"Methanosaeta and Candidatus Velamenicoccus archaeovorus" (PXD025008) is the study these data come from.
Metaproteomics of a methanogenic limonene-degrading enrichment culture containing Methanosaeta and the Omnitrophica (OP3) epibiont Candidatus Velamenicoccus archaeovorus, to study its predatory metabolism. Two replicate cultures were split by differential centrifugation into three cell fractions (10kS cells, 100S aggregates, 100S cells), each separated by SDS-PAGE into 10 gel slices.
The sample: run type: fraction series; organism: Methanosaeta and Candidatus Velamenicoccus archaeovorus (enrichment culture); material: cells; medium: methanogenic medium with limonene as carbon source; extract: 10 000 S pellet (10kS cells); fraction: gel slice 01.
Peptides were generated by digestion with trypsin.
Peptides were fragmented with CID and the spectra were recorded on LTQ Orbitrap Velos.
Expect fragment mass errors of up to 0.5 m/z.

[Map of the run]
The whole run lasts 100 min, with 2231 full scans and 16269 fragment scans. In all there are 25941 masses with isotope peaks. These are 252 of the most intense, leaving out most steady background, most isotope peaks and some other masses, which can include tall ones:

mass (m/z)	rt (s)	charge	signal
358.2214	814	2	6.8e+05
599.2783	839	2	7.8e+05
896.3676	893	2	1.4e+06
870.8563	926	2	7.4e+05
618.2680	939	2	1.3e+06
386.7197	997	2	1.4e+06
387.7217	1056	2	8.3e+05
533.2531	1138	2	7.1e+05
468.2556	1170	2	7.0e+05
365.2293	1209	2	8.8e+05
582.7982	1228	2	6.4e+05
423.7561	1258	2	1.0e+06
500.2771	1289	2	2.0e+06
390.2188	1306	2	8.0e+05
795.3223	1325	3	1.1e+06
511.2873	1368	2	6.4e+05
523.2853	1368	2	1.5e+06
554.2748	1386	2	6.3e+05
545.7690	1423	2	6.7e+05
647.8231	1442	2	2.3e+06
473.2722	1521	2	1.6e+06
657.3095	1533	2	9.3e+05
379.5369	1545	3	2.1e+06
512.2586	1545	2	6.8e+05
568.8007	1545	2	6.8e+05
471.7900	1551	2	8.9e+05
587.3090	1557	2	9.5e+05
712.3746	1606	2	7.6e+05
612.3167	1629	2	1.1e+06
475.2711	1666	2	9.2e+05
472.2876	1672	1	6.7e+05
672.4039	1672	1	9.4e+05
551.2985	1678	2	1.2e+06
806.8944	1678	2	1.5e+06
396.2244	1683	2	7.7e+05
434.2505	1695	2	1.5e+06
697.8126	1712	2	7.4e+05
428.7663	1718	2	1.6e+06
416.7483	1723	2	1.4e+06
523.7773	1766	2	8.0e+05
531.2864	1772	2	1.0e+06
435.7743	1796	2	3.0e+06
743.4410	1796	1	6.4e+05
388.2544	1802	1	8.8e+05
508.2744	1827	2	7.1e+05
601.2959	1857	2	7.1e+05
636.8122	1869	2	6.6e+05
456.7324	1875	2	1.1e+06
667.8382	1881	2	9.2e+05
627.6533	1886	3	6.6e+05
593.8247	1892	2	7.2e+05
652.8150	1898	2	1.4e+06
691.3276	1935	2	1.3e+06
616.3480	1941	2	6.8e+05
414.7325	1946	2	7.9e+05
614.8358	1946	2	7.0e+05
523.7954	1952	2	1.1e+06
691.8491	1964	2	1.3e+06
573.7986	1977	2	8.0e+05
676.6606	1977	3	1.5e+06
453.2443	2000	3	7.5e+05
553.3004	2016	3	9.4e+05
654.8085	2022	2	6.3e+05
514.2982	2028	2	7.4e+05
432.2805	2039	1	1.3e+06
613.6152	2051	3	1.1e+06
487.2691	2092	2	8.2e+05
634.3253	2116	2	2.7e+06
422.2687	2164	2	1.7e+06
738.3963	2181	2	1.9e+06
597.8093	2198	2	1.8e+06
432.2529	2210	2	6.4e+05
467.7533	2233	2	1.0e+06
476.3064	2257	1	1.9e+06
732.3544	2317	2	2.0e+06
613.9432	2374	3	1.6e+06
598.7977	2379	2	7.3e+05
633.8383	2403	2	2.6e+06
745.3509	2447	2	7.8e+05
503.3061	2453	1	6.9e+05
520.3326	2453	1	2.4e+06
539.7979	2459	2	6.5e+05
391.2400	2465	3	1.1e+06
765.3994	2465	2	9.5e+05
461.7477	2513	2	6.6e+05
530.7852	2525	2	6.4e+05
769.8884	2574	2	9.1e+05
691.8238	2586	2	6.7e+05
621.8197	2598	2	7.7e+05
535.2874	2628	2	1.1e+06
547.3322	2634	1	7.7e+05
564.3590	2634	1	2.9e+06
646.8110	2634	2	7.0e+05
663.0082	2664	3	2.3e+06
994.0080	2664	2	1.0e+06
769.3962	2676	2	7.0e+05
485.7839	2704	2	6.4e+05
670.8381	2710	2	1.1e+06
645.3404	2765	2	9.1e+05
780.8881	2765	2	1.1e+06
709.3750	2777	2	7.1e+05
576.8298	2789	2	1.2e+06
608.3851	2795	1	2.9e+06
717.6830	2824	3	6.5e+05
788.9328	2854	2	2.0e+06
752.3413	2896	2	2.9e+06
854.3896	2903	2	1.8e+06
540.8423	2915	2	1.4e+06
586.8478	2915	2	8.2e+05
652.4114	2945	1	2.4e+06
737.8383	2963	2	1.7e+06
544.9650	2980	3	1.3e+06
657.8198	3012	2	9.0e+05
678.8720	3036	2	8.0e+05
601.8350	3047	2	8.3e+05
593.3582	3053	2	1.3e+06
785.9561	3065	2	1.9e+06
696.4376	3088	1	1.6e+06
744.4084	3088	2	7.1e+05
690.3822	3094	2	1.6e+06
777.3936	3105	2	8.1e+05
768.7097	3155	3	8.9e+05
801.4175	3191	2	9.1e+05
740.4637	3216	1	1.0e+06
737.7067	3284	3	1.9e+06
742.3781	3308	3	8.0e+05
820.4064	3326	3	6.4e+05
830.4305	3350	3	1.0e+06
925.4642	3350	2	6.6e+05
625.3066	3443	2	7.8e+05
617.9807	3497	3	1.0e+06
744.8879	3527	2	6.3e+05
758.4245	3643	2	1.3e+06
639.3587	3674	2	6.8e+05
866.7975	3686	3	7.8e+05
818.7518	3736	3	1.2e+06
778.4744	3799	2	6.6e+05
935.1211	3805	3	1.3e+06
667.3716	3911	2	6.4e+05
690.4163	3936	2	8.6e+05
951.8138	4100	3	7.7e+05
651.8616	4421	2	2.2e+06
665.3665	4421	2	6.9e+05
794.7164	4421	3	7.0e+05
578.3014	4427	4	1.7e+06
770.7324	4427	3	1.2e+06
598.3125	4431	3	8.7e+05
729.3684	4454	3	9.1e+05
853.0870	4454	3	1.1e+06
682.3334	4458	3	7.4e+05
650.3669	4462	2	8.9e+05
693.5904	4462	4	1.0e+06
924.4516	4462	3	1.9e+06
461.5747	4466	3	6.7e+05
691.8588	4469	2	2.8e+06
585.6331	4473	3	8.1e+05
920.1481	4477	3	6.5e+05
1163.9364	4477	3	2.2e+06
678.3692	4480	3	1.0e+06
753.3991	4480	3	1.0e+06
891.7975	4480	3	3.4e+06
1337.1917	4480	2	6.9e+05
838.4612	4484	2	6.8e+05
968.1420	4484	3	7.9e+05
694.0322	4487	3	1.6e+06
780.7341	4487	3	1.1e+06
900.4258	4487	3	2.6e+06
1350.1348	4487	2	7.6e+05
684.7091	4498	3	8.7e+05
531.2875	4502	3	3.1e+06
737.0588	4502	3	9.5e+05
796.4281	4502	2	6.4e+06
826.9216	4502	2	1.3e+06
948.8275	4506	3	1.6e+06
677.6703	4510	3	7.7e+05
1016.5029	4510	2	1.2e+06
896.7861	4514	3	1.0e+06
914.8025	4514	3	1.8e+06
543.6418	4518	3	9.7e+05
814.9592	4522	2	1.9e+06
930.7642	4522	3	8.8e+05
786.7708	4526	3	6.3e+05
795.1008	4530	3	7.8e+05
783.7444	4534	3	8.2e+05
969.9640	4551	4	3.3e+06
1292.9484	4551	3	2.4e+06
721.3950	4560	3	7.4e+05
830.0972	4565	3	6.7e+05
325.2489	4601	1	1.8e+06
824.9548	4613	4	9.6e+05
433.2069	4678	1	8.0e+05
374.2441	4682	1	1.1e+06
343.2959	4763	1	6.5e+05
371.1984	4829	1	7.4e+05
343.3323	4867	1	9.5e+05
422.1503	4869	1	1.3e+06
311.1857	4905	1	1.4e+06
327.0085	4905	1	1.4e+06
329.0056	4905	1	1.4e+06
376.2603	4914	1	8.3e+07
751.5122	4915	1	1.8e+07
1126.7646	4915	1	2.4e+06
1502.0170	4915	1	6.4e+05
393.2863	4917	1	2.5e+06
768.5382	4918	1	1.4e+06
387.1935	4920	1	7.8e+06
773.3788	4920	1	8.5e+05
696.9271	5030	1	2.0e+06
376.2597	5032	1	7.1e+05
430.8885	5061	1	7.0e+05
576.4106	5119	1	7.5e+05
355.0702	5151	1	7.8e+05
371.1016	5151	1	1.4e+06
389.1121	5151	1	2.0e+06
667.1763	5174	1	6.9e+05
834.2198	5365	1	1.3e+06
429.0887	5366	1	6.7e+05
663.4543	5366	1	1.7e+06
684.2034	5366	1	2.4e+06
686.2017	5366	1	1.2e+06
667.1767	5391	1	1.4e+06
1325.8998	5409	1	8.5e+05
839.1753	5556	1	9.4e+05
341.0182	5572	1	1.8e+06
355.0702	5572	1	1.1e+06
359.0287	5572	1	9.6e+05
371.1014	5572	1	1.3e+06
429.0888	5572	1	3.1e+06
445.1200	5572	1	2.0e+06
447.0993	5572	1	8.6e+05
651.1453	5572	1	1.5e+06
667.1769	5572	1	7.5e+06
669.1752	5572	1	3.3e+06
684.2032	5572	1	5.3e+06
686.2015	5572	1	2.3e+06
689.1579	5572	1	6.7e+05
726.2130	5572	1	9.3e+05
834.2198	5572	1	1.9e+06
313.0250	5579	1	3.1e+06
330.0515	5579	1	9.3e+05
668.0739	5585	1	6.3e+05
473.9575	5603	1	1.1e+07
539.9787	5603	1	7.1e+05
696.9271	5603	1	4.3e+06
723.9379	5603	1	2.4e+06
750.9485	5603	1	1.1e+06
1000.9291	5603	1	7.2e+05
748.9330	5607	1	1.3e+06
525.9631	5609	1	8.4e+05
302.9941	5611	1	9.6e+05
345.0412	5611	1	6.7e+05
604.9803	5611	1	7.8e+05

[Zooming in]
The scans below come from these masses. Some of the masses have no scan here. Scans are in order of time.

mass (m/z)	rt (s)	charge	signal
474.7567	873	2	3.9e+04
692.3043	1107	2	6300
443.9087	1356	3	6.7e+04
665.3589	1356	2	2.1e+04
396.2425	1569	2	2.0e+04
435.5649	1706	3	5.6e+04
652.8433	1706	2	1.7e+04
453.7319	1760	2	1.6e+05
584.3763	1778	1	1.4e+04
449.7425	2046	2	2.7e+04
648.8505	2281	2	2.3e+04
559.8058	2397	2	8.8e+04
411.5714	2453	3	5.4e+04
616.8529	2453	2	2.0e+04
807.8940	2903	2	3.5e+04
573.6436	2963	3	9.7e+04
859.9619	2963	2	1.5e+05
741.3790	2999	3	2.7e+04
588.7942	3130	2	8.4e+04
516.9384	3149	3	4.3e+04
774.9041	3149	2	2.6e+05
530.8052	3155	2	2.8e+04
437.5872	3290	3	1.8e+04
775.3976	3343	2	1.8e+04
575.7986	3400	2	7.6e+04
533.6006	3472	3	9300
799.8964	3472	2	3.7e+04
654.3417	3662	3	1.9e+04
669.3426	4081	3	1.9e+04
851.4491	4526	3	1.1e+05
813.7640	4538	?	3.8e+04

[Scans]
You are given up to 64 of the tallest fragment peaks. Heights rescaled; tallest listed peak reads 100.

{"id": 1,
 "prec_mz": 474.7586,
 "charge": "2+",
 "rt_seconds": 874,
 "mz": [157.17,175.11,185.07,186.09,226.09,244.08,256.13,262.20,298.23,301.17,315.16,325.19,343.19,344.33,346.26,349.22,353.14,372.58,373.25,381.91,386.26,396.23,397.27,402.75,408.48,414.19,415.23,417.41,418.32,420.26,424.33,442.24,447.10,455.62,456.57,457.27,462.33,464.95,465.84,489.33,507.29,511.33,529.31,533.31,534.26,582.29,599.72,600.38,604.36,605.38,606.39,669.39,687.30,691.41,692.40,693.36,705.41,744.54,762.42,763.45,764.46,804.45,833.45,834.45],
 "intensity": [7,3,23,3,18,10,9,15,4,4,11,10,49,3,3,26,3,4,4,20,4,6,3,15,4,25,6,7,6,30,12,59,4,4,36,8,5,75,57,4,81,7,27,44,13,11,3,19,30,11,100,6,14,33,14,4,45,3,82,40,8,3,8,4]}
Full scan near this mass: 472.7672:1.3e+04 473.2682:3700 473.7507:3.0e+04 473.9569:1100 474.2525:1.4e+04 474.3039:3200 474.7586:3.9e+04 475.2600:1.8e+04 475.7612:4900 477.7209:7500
Proposed peptides:
- GSVVVSASSR	0.99
What each peak is: y1-H2O at 157.17, y1 at 175.11, b3-H2O at 226.09, b3 at 244.08, y2 at 262.20, a4 at 315.16, b4-H2O at 325.19, b4 at 343.19, y3 at 349.22, y8++ at 402.75, y4 at 420.26, b5-H2O at 424.33, b5 at 442.24, y5-H2O at 489.33, y5 at 507.29, b6-H2O at 511.33, b6 at 529.31, b7-H2O at 582.29, b7 at 600.38, y6 at 606.39, b8-H2O at 669.39, b8 at 687.30, y7 at 705.41, y8 at 804.45

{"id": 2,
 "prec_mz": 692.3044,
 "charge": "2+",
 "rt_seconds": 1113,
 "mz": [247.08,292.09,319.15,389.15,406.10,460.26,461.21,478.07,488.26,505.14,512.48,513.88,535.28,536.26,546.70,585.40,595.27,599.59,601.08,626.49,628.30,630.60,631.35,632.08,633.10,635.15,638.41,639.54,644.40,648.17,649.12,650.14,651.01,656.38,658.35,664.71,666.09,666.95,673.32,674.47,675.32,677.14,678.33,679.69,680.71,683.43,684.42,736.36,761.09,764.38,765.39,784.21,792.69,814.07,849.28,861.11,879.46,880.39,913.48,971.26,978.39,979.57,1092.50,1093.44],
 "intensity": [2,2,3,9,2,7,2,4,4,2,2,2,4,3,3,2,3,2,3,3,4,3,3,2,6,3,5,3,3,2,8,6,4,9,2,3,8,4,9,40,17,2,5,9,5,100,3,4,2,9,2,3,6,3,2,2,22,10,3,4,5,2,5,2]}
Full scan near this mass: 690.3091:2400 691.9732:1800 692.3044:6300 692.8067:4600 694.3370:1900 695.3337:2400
Proposed peptides: no peptide assigned

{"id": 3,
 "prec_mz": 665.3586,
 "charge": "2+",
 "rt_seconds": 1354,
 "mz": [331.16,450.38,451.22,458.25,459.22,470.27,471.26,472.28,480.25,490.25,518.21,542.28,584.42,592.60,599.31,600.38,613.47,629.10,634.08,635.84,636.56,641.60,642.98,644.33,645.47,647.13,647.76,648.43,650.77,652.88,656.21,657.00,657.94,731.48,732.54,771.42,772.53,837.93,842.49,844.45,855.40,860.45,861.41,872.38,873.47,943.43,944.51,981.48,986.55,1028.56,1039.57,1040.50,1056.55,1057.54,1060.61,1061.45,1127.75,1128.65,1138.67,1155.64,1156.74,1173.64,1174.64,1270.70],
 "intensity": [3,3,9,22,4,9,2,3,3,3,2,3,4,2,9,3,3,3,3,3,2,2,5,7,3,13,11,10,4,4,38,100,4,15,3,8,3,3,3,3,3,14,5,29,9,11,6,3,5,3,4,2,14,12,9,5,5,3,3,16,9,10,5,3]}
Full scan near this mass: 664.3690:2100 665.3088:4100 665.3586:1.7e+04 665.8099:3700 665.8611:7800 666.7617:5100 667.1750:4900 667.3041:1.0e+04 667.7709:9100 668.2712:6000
Proposed peptides:
- RIAEESGEAIVR	0.99
What each peak is: y4 at 458.25, y4 13C at 459.22, b4 at 470.27, b4 13C at 471.26, b5 at 599.31, b5 13C at 600.38, y6 at 644.33, y6 13C at 645.47, prec-H2O++ at 656.21, y7 at 731.48, y7 13C at 732.54, y8-H2O at 842.49, a8 at 844.45, b8-NH3 at 855.40, y8 at 860.45, y8 13C at 861.41, b8 at 872.38, b8 13C at 873.47, b9 at 943.43, b9 13C at 944.51, a10 at 1028.56, b10-NH3 at 1039.57, b10-NH3 13C at 1040.50, b10 at 1056.55, y10 at 1060.61, y10 13C at 1061.45, b11-NH3 at 1138.67, b11 at 1155.64, b11 13C at 1156.74, y11 at 1173.64, y11 13C at 1174.64

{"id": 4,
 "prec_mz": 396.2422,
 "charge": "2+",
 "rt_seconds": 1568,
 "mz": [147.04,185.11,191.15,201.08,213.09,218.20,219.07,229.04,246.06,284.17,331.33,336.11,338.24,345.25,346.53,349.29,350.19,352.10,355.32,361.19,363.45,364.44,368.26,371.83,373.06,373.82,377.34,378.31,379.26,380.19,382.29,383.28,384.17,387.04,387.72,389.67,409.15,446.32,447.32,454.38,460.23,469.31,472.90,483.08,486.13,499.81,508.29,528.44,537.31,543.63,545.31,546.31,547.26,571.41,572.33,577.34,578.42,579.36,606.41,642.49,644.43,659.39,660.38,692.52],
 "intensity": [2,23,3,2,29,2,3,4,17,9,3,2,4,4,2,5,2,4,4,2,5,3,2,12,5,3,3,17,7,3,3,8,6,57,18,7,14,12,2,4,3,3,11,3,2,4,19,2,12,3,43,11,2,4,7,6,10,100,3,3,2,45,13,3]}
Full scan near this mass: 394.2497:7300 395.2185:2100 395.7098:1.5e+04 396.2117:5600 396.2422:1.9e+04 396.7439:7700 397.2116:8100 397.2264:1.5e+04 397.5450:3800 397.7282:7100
Proposed peptides:
- VLAVAYR	0.95
What each peak is: a2 at 185.11, b2 at 213.09, b3 at 284.17, y2 at 338.24, b4 at 383.28, prec-H2O++ at 387.04, y3 at 409.15, b5 at 454.38, y4 at 508.29, y5 at 579.36

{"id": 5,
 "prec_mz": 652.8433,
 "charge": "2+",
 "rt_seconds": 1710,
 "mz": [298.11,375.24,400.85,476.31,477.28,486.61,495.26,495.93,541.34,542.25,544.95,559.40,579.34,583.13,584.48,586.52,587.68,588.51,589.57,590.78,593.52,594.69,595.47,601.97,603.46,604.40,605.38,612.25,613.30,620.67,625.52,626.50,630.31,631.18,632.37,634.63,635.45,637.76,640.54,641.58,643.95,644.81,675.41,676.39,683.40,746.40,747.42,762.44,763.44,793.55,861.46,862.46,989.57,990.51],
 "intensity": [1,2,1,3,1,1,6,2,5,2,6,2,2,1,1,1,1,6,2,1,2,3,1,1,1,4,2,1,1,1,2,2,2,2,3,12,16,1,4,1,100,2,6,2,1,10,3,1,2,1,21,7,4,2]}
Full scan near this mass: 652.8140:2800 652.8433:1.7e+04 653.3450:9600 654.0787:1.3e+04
Proposed peptides:
- ESVKDAAQTLSR	0.99
What each peak is: y4 at 476.31, y4 13C at 477.28, y9++ at 495.26, b5-H2O at 541.34, y10++ at 544.95, b5 at 559.40, y11++ at 588.51, y5 at 604.40, y5 13C at 605.38, prec-H2O++ at 643.95, y6 at 675.41, y6 13C at 676.39, y7 at 746.40, y7 13C at 747.42, y8 at 861.46, y8 13C at 862.46, y9 at 989.57, y9 13C at 990.51

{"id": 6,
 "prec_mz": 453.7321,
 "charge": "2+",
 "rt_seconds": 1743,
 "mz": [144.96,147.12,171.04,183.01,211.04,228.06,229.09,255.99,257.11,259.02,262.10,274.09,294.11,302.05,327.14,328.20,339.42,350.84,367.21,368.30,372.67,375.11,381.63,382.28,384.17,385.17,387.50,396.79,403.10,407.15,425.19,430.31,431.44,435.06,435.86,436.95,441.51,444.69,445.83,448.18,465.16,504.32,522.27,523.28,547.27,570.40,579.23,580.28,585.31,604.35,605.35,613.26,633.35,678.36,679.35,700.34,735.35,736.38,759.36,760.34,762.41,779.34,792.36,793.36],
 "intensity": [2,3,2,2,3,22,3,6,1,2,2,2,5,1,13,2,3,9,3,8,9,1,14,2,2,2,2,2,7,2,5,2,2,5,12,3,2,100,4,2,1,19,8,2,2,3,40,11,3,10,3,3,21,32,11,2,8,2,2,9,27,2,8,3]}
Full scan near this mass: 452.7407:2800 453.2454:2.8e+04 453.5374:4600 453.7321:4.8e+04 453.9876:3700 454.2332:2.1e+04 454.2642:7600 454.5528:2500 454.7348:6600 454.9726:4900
Proposed peptides:
- GSEEPLFK	0.99
What each peak is: b2 at 144.96, y1 at 147.12, b3-H2O at 255.99, y2 at 294.11, y6-H2O++ at 372.67, y6++ at 381.63, b4-H2O at 385.17, b4 at 403.10, y7++ at 425.19, prec-H2O++ at 444.69, y4 at 504.32, a6 at 585.31, b6 at 613.26, y5 at 633.35, b7 at 760.34, y6 at 762.41

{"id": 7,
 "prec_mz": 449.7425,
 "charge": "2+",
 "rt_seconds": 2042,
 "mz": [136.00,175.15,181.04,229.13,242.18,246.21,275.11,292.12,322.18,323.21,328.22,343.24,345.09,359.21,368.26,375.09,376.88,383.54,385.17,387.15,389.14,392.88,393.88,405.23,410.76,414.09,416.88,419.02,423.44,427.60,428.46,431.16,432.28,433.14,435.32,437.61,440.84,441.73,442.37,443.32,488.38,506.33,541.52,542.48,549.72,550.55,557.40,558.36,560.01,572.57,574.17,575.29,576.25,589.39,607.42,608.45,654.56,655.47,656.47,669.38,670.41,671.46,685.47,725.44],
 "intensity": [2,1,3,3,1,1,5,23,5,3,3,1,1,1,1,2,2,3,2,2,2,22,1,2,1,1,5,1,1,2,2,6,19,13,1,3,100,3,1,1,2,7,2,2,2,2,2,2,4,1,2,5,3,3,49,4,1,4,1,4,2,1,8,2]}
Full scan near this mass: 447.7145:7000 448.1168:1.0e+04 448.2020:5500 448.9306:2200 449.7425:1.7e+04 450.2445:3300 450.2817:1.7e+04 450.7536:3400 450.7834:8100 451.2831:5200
Proposed peptides:
- YQTIFAR	0.99
What each peak is: y2-NH3 at 229.13, b2-NH3 at 275.11, b2 at 292.12, b3 or y3 at 392.88, prec-H2O++ at 440.84, y5-H2O at 589.39, y5 at 607.42, y5 13C at 608.45

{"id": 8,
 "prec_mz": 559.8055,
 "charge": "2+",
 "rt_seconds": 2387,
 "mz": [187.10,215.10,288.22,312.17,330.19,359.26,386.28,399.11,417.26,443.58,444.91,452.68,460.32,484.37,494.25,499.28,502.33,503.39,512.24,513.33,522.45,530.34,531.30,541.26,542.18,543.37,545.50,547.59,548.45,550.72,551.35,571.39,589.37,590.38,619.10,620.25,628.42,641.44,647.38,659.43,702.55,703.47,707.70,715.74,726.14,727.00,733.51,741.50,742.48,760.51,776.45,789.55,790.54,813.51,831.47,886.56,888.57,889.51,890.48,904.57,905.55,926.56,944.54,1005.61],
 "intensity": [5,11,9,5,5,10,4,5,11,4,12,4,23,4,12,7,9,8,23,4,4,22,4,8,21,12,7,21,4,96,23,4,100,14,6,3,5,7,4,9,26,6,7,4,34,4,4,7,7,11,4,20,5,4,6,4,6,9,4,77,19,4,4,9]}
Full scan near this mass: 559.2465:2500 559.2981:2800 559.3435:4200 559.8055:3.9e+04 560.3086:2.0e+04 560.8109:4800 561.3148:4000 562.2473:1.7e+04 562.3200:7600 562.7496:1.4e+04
Proposed peptides:
- LTDSIETALR	0.99
What each peak is: b2 at 215.10, y2 at 288.22, b3-H2O at 312.17, b3 at 330.19, y3 at 359.26, b4 at 417.26, y4 at 460.32, a5 at 502.33, b5-H2O at 512.24, b5-H2O 13C at 513.33, b5 at 530.34, b5 13C at 531.30, prec-H2O++ at 550.72, y5-H2O at 571.39, y5 at 589.37, y5 13C at 590.38, b6-H2O at 641.44, b6 at 659.43, y6 at 702.55, y6 13C at 703.47, b7-H2O at 742.48, b7 at 760.51, y7 at 789.55, y7 13C at 790.54, b8-H2O at 813.51, b8 at 831.47, y8-H2O at 886.56, y8 at 904.57, y8 13C at 905.55, b9-H2O at 926.56, b9 at 944.54, y9 at 1005.61

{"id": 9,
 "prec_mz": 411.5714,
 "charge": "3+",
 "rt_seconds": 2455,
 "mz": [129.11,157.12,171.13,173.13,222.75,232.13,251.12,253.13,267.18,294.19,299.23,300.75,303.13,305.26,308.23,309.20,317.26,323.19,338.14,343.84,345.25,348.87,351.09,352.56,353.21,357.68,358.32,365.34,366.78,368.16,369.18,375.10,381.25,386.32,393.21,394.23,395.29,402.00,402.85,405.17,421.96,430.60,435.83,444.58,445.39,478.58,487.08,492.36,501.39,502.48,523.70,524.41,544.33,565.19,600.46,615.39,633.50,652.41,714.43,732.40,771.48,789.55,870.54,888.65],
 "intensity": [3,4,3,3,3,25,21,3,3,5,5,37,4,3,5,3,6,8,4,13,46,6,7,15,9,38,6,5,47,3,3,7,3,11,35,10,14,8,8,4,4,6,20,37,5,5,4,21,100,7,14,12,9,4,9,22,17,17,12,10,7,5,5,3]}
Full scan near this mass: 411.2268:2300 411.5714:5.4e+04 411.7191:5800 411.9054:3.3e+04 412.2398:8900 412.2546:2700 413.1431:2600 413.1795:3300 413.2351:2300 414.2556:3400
Proposed peptides:
- EKEFVVGVIGR	0.99
What each peak is: y1-H2O at 157.12, y2 at 232.13, y5++ at 251.12, y6++ at 300.75, b5++ at 317.26, y3 at 345.25, b6-H2O++ at 357.68, b6++ at 366.78, b7-H2O++ at 386.32, b7++ at 395.29, b8-H2O++ at 435.83, y4 or b8++ at 444.58, b9-H2O++ at 492.36, y5 or b9++ at 501.39, y6 at 600.46, b5-H2O at 615.39, b5 at 633.50, b6-H2O at 714.43, b6 at 732.40, b7-H2O at 771.48, b7 at 789.55, b8-H2O at 870.54, b8 at 888.65

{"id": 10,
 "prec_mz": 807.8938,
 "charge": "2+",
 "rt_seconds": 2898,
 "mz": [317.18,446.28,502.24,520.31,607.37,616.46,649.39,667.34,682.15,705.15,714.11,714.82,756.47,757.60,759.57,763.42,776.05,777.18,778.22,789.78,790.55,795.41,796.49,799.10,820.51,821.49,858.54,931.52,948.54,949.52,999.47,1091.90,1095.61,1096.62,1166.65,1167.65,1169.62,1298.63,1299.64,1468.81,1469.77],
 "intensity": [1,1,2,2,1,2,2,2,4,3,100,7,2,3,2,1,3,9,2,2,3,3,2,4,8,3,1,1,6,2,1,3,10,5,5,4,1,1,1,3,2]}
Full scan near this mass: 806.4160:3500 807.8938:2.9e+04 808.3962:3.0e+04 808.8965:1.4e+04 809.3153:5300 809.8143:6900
Proposed peptides:
- TSPYAFQGM(ox)GLEGLK	0.99
What each peak is: y4 at 446.28, b5-H2O at 502.24, b5 at 520.31, y6 at 616.46, b6-H2O at 649.39, b6 at 667.34, y13++ at 714.11, y14++ at 757.60, b7 at 795.41, b7 13C at 796.49, prec-H2O++ at 799.10, y8 at 820.51, y8 13C at 821.49, y9 at 948.54, y9 13C at 949.52, b9 at 999.47, y10 at 1095.61, y10 13C at 1096.62, y11 at 1166.65, y11 13C at 1167.65, b11 at 1169.62, b12 at 1298.63, b14 at 1468.81, b14 13C at 1469.77

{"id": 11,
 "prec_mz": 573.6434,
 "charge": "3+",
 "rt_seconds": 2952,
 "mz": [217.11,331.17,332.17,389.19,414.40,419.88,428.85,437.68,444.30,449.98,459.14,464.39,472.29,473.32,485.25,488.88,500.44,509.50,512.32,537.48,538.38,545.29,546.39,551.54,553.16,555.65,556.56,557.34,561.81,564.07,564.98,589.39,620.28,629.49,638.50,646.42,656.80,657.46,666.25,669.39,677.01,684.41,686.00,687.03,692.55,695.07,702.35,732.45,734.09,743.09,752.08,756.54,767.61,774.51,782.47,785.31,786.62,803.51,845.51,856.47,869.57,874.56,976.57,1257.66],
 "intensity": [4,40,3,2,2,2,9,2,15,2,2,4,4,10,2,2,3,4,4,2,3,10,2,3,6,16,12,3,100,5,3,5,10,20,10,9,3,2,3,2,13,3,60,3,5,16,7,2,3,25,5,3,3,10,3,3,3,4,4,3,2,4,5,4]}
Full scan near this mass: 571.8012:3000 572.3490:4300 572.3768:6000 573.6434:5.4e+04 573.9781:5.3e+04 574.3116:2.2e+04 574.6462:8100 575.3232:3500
Proposed peptides:
- SETASILTAAQTTIPSK	0.99
What each peak is: y3 at 331.17, b4 at 389.19, b9-H2O++ at 428.85, y4 at 444.30, b10++ at 473.32, y10++ at 509.50, b11++ at 537.48, y5 at 545.29, y5 13C at 546.39, b6 at 589.39, b13-H2O++ at 629.49, b13++ at 638.50, y6 at 646.42, b7-H2O at 684.41, b14-H2O++ at 686.00, b14++ at 695.07, b7 at 702.35, y15-H2O++ at 743.09, y15++ at 752.08, y7-H2O at 756.54, y7 at 774.51, b8 at 803.51, y8 at 845.51, b9-H2O at 856.47, b9 at 874.56, b13-H2O at 1257.66

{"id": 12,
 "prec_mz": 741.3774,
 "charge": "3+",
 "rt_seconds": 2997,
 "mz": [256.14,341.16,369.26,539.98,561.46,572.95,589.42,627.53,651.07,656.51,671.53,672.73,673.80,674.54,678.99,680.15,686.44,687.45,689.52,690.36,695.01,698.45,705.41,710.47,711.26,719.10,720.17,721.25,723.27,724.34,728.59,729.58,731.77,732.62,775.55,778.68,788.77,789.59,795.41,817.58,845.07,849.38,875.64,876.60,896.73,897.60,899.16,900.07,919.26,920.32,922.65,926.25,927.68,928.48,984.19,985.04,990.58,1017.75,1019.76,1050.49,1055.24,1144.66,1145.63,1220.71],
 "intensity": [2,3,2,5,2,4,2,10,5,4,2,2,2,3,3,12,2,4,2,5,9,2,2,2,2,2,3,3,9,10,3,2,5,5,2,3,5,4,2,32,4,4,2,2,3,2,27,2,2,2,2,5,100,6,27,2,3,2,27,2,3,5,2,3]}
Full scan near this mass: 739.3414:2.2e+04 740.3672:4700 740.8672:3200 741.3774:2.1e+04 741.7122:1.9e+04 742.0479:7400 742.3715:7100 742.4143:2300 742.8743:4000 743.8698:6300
Proposed peptides:
- LAAIGYGEFRPVVSNDTAEGR	0.99
What each peak is: b3 at 256.14, b4 at 369.26, y11++ at 572.95, b6 at 589.42, y12++ at 651.07, y19+++ at 680.15, b13++ at 687.45, y13++ at 724.34, y15++ at 817.58, y8 at 849.38, y16++ at 899.16, y17++ at 927.68, y18++ at 984.19, y19++ at 1019.76, y20++ at 1055.24, y11 at 1144.66, y11 13C at 1145.63

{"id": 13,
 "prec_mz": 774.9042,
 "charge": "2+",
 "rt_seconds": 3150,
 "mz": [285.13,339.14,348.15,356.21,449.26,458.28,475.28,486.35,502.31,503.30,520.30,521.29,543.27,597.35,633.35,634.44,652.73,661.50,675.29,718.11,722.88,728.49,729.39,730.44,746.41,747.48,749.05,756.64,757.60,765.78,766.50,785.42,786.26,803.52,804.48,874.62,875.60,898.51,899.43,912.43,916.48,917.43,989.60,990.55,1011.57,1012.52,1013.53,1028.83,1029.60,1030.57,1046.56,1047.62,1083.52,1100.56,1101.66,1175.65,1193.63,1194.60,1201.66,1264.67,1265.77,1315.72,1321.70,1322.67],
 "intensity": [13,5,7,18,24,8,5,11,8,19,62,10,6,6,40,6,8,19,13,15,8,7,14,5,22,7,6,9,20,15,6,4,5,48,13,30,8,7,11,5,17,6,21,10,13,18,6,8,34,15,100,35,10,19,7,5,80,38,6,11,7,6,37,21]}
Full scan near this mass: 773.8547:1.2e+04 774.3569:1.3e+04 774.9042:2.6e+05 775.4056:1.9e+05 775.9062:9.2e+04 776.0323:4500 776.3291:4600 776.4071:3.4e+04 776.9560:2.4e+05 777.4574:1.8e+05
Proposed peptides:
- NLGAFGDAGLIATNSK	0.99
What each peak is: b3 at 285.13, b4-NH3 at 339.14, y3 at 348.15, b4 at 356.21, y4 at 449.26, a5 at 475.28, b5-NH3 or y10-H2O++ at 486.35, y5-H2O at 502.31, b5 at 503.30, y5 at 520.30, y5 13C at 521.29, b6-NH3 at 543.27, y12++ at 597.35, y6 at 633.35, y6 13C at 634.44, y14++ at 661.50, b7 at 675.29, y15++ at 718.11, b8-NH3 at 729.39, b8-NH3 13C at 730.44, b8 or y7 at 746.41, prec-H2O++ at 765.78, y8 at 803.52, y8 13C at 804.48, y9 at 874.62, y9 13C at 875.60, b10-H2O at 898.51, b10-NH3 at 899.43, b10 at 916.48, b10 13C at 917.43, y10 at 989.60, y10 13C at 990.55, b11-H2O at 1011.57, b11-NH3 at 1012.52, b11-NH3 13C at 1013.53, b11 at 1029.60, b11 13C at 1030.57, y11 at 1046.56, y11 13C at 1047.62, b12-NH3 at 1083.52, b12 at 1100.56, b12 13C at 1101.66, y12-H2O at 1175.65, y12 at 1193.63, y12 13C at 1194.60, b13 at 1201.66, y13 at 1264.67, y13 13C at 1265.77, b14 at 1315.72, y14 at 1321.70, y14 13C at 1322.67

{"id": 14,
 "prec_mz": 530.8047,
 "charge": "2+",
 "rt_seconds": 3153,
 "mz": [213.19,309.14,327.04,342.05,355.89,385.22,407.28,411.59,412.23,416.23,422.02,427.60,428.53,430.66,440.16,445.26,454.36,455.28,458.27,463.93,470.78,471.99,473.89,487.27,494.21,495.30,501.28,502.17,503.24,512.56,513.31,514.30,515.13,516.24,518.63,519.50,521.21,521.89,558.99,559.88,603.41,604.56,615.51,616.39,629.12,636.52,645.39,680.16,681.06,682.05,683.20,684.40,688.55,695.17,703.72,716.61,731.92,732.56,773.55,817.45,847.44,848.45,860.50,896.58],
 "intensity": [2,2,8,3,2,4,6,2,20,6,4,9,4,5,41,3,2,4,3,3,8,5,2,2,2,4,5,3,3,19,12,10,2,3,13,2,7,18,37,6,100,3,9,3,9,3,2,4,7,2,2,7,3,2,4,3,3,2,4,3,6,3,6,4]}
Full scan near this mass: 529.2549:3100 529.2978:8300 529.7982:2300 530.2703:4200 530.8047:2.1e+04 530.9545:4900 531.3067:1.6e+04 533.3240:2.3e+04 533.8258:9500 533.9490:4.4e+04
Proposed peptides:
- EASGLPVFLK	0.75
What each peak is: b4-H2O at 327.04, y3 at 407.28, b5-H2O at 440.16, b5 at 458.27, prec-H2O++ at 521.89, y5 at 603.41, y5 13C at 604.56, y6 at 716.61, y7 at 773.55, y8 at 860.50, b9-H2O at 896.58

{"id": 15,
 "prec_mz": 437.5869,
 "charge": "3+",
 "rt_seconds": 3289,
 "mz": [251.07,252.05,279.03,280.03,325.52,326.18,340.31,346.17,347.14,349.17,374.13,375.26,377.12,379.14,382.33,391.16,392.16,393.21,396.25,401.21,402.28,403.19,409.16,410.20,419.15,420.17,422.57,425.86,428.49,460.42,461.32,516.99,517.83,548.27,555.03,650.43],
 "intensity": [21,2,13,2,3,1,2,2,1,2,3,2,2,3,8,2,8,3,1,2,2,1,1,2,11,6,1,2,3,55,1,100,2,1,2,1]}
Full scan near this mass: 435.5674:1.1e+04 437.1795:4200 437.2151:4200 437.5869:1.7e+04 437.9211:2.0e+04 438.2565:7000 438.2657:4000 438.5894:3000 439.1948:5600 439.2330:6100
Proposed peptides:
- DYLGVLGHPLVK	0.90
What each peak is: a2 at 251.07, b2 at 279.03, b3-H2O at 374.13, y7++ at 382.33, b3 at 392.16, b3 13C at 393.21, b8-H2O++ at 419.15, b8++ at 428.49, y9++ at 460.42, y10++ at 516.99

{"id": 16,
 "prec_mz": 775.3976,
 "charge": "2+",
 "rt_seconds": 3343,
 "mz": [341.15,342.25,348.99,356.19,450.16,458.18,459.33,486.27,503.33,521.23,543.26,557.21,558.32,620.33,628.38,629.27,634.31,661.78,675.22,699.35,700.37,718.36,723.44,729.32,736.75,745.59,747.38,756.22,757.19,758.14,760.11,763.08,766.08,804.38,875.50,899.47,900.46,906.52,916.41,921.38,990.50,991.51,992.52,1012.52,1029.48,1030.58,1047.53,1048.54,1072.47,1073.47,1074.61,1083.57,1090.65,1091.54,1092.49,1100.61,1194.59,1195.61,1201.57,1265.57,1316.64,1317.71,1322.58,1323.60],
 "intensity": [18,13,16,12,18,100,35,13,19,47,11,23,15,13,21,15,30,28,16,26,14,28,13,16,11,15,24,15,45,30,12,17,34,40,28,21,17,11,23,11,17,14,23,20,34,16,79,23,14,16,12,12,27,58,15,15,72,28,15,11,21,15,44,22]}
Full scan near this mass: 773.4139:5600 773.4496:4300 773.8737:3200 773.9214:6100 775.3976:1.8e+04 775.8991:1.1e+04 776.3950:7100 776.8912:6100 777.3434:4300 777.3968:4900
Against scan 13, this peptide measures about 0.99 Da heavier. Shared peaks include that scan's b4, b5, b7, b10, b11, b12, b13 and y14++.
Proposed peptides:
- NLGAFGDAGLIATN(deam)SK	0.98
What each peak is: y3 at 348.99, b4 at 356.19, y4 at 450.16, b5-NH3 at 486.27, b5 at 503.33, y5 at 521.23, b6-NH3 at 543.26, y6 at 634.31, y14++ at 661.78, b7 at 675.22, y15++ or a8 at 718.36, b8-NH3 at 729.32, y7 at 747.38, prec-H2O++ at 766.08, y8 at 804.38, y9 at 875.50, b10-NH3 at 899.47, b10 at 916.41, y10 at 990.50, b11-NH3 at 1012.52, b11 at 1029.48, b11 13C at 1030.58, y11 at 1047.53, y11 13C at 1048.54, b12-NH3 at 1083.57, b12 at 1100.61, y12 at 1194.59, y12 13C at 1195.61, b13 at 1201.57, y13 at 1265.57, b14 at 1316.64, b14 13C at 1317.71, y14 at 1322.58, y14 13C at 1323.60

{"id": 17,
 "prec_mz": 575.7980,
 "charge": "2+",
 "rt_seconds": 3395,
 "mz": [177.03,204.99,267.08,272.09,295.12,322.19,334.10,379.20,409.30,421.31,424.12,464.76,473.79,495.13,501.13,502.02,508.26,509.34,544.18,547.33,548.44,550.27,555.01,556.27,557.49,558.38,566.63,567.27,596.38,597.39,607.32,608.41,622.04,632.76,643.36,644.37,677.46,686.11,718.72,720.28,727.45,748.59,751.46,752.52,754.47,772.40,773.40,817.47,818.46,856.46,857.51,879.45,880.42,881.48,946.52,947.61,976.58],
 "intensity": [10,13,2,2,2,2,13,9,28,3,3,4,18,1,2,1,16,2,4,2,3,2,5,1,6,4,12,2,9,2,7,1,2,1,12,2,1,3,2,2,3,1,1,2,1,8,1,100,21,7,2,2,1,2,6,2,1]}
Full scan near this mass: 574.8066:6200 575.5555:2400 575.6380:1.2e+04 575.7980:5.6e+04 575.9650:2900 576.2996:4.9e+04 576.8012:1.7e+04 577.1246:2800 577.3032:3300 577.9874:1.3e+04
Proposed peptides:
- GFEPLVEGFR	0.99
What each peak is: a2 at 177.03, b2 at 204.99, y5-H2O++ at 295.12, y2 at 322.19, b3 at 334.10, y3 at 379.20, y7++ at 409.30, y8-H2O++ at 464.76, y8++ at 473.79, y4 at 508.26, y4 13C at 509.34, b5 at 544.18, y9++ at 547.33, prec-H2O++ at 566.63, y5 at 607.32, y5 13C at 608.41, b6 at 643.36, b6 13C at 644.37, y6 at 720.28, b7 at 772.40, b7 13C at 773.40, y7 at 817.47, y7 13C at 818.46, y8 at 946.52, y8 13C at 947.61

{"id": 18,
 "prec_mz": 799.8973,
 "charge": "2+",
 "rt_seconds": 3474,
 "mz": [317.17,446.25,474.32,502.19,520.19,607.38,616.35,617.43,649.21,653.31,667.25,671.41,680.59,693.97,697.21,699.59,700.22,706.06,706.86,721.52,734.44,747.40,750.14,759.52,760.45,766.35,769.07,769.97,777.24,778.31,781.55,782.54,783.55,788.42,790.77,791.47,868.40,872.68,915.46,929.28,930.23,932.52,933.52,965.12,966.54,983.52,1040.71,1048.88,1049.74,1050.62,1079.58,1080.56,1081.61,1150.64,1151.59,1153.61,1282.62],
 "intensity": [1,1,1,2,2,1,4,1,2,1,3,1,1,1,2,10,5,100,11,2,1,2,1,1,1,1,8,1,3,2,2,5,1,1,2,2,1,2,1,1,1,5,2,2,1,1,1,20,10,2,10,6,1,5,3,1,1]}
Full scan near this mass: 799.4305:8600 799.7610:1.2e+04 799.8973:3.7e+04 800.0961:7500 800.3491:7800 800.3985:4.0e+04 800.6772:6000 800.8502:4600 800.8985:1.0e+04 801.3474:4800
Compared with scan 10, this peptide measures about 15.99 Da lighter. Shared peaks include scan 10's b5, b6 and y6. Moved by the same mass, divided by the ion's charge: scan 10's y9 to 932.52, y10 to 1079.58, y11 to 1150.64, y13++ to 706.06.
Proposed peptides:
- TSPYAFQGMGLEGLK	0.99
What each peak is: b5-H2O at 502.19, b5 at 520.19, y6 at 616.35, y6 13C at 617.43, b6-H2O at 649.21, b6 at 667.25, y13++ at 706.06, y7 at 747.40, b7-H2O at 777.24, y9 at 932.52, y9 13C at 933.52, y10 at 1079.58, y10 13C at 1080.56, y11 at 1150.64, y11 13C at 1151.59

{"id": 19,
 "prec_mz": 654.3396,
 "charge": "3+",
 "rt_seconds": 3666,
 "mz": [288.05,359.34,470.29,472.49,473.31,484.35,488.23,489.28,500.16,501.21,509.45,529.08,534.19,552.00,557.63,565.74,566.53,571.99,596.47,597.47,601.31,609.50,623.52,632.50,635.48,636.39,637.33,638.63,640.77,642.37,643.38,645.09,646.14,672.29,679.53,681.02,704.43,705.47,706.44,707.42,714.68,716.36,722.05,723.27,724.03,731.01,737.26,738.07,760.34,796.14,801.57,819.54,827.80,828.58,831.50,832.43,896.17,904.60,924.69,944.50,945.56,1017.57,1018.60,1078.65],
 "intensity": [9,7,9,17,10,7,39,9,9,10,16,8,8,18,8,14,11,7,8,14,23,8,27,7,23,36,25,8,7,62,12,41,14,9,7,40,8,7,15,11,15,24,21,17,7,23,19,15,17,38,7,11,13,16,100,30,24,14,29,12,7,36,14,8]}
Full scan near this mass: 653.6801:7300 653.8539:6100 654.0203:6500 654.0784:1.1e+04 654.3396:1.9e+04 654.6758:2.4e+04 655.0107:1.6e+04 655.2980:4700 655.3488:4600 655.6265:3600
Proposed peptides:
- LGEAYKLELIDDIPDEK	0.99
What each peak is: y4 at 488.23, y4 13C at 489.28, b9++ at 509.45, b5 at 534.19, b10++ at 565.74, y5 at 601.31, b11++ at 623.52, b12++ at 681.02, y12++ at 714.68, y6 at 716.36, b13++ at 737.26, y13++ at 796.14, y14++ or y7 at 831.50, y15++ at 896.17, b8 at 904.60, y16++ at 924.69, y8 at 944.50, y8 13C at 945.56, b9 at 1017.57, b9 13C at 1018.60

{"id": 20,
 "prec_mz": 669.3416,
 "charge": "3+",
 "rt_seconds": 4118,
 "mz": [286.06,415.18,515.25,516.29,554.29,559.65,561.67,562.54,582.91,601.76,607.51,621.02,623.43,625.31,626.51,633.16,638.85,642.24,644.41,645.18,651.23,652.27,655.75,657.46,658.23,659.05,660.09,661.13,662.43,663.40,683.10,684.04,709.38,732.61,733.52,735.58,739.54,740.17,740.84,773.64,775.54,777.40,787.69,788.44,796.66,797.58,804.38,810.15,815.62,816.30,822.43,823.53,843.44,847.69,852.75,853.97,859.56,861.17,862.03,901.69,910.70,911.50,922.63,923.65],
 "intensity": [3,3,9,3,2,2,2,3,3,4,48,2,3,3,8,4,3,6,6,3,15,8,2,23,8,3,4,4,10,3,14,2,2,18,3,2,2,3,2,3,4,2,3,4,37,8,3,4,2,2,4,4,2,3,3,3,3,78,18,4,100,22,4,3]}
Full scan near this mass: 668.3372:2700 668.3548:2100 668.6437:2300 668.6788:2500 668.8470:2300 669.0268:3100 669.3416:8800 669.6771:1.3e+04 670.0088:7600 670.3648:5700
Proposed peptides:
- GEVEQVLELTLDM(ox)TERK	0.90
What each peak is: y4-H2O or a5 at 515.25, y15+++ at 607.51, b6 at 642.24, y5-H2O at 662.43, y5-H2O 13C at 663.40, y11++ at 683.10, y12++ at 732.61, y13++ at 796.66, y14++ at 861.17, y15++ at 910.70

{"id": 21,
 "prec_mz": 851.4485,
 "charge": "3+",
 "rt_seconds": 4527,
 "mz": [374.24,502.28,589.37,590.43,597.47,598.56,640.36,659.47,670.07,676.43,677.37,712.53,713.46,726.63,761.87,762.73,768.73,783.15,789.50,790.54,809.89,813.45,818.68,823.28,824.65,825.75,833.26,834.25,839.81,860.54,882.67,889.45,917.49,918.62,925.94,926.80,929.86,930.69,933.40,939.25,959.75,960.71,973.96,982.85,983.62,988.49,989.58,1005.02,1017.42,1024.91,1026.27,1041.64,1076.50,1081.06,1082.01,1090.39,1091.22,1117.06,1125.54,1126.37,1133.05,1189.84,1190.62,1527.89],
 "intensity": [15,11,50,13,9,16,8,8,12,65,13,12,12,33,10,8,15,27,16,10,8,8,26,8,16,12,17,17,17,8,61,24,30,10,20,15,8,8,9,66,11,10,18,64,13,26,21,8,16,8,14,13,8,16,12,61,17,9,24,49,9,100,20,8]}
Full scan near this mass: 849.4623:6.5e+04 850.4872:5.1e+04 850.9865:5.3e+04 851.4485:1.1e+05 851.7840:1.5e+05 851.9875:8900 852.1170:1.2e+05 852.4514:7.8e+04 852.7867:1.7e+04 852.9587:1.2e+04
Proposed peptides:
- EGREELVDLPAELIAQISSQAQR	0.99
What each peak is: y3 at 374.24, y4 at 502.28, y5 at 589.37, y5 13C at 590.43, y6-NH3 at 659.47, b12++ at 670.07, y6 at 676.43, y6 13C at 677.37, b13++ at 726.63, b14++ at 783.15, y7 at 789.50, y7 13C at 790.54, b7 at 813.45, b15++ at 818.68, b16++ at 882.67, y8 at 917.49, y8 13C at 918.62, b17++ at 939.25, b18++ at 982.85, y9 at 988.49, b19++ at 1026.27, b20++ at 1090.39, b21++ at 1125.54, b22++ at 1189.84

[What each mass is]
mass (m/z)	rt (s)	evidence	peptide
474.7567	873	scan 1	GSVVVSASSR
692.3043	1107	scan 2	not assigned
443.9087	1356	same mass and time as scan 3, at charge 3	RIAEESGEAIVR
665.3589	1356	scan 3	RIAEESGEAIVR
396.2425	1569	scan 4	VLAVAYR
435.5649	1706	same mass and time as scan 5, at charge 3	ESVKDAAQTLSR
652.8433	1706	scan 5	ESVKDAAQTLSR
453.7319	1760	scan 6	GSEEPLFK
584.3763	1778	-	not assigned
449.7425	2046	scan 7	YQTIFAR
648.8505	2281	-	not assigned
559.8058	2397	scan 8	LTDSIETALR
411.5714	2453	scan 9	EKEFVVGVIGR
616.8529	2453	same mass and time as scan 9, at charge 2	EKEFVVGVIGR
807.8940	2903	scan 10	TSPYAFQGM(ox)GLEGLK
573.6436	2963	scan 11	SETASILTAAQTTIPSK
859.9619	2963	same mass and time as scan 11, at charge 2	SETASILTAAQTTIPSK
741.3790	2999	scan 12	LAAIGYGEFRPVVSNDTAEGR
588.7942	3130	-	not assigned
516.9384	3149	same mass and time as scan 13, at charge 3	NLGAFGDAGLIATNSK
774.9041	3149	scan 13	NLGAFGDAGLIATNSK
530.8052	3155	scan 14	EASGLPVFLK (uncertain)
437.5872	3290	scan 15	DYLGVLGHPLVK
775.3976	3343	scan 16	NLGAFGDAGLIATN(deam)SK
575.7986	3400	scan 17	GFEPLVEGFR
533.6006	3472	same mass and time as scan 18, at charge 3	TSPYAFQGMGLEGLK
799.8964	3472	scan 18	TSPYAFQGMGLEGLK
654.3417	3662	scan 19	LGEAYKLELIDDIPDEK
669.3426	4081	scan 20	GEVEQVLELTLDM(ox)TERK
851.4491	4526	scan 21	EGREELVDLPAELIAQISSQAQR
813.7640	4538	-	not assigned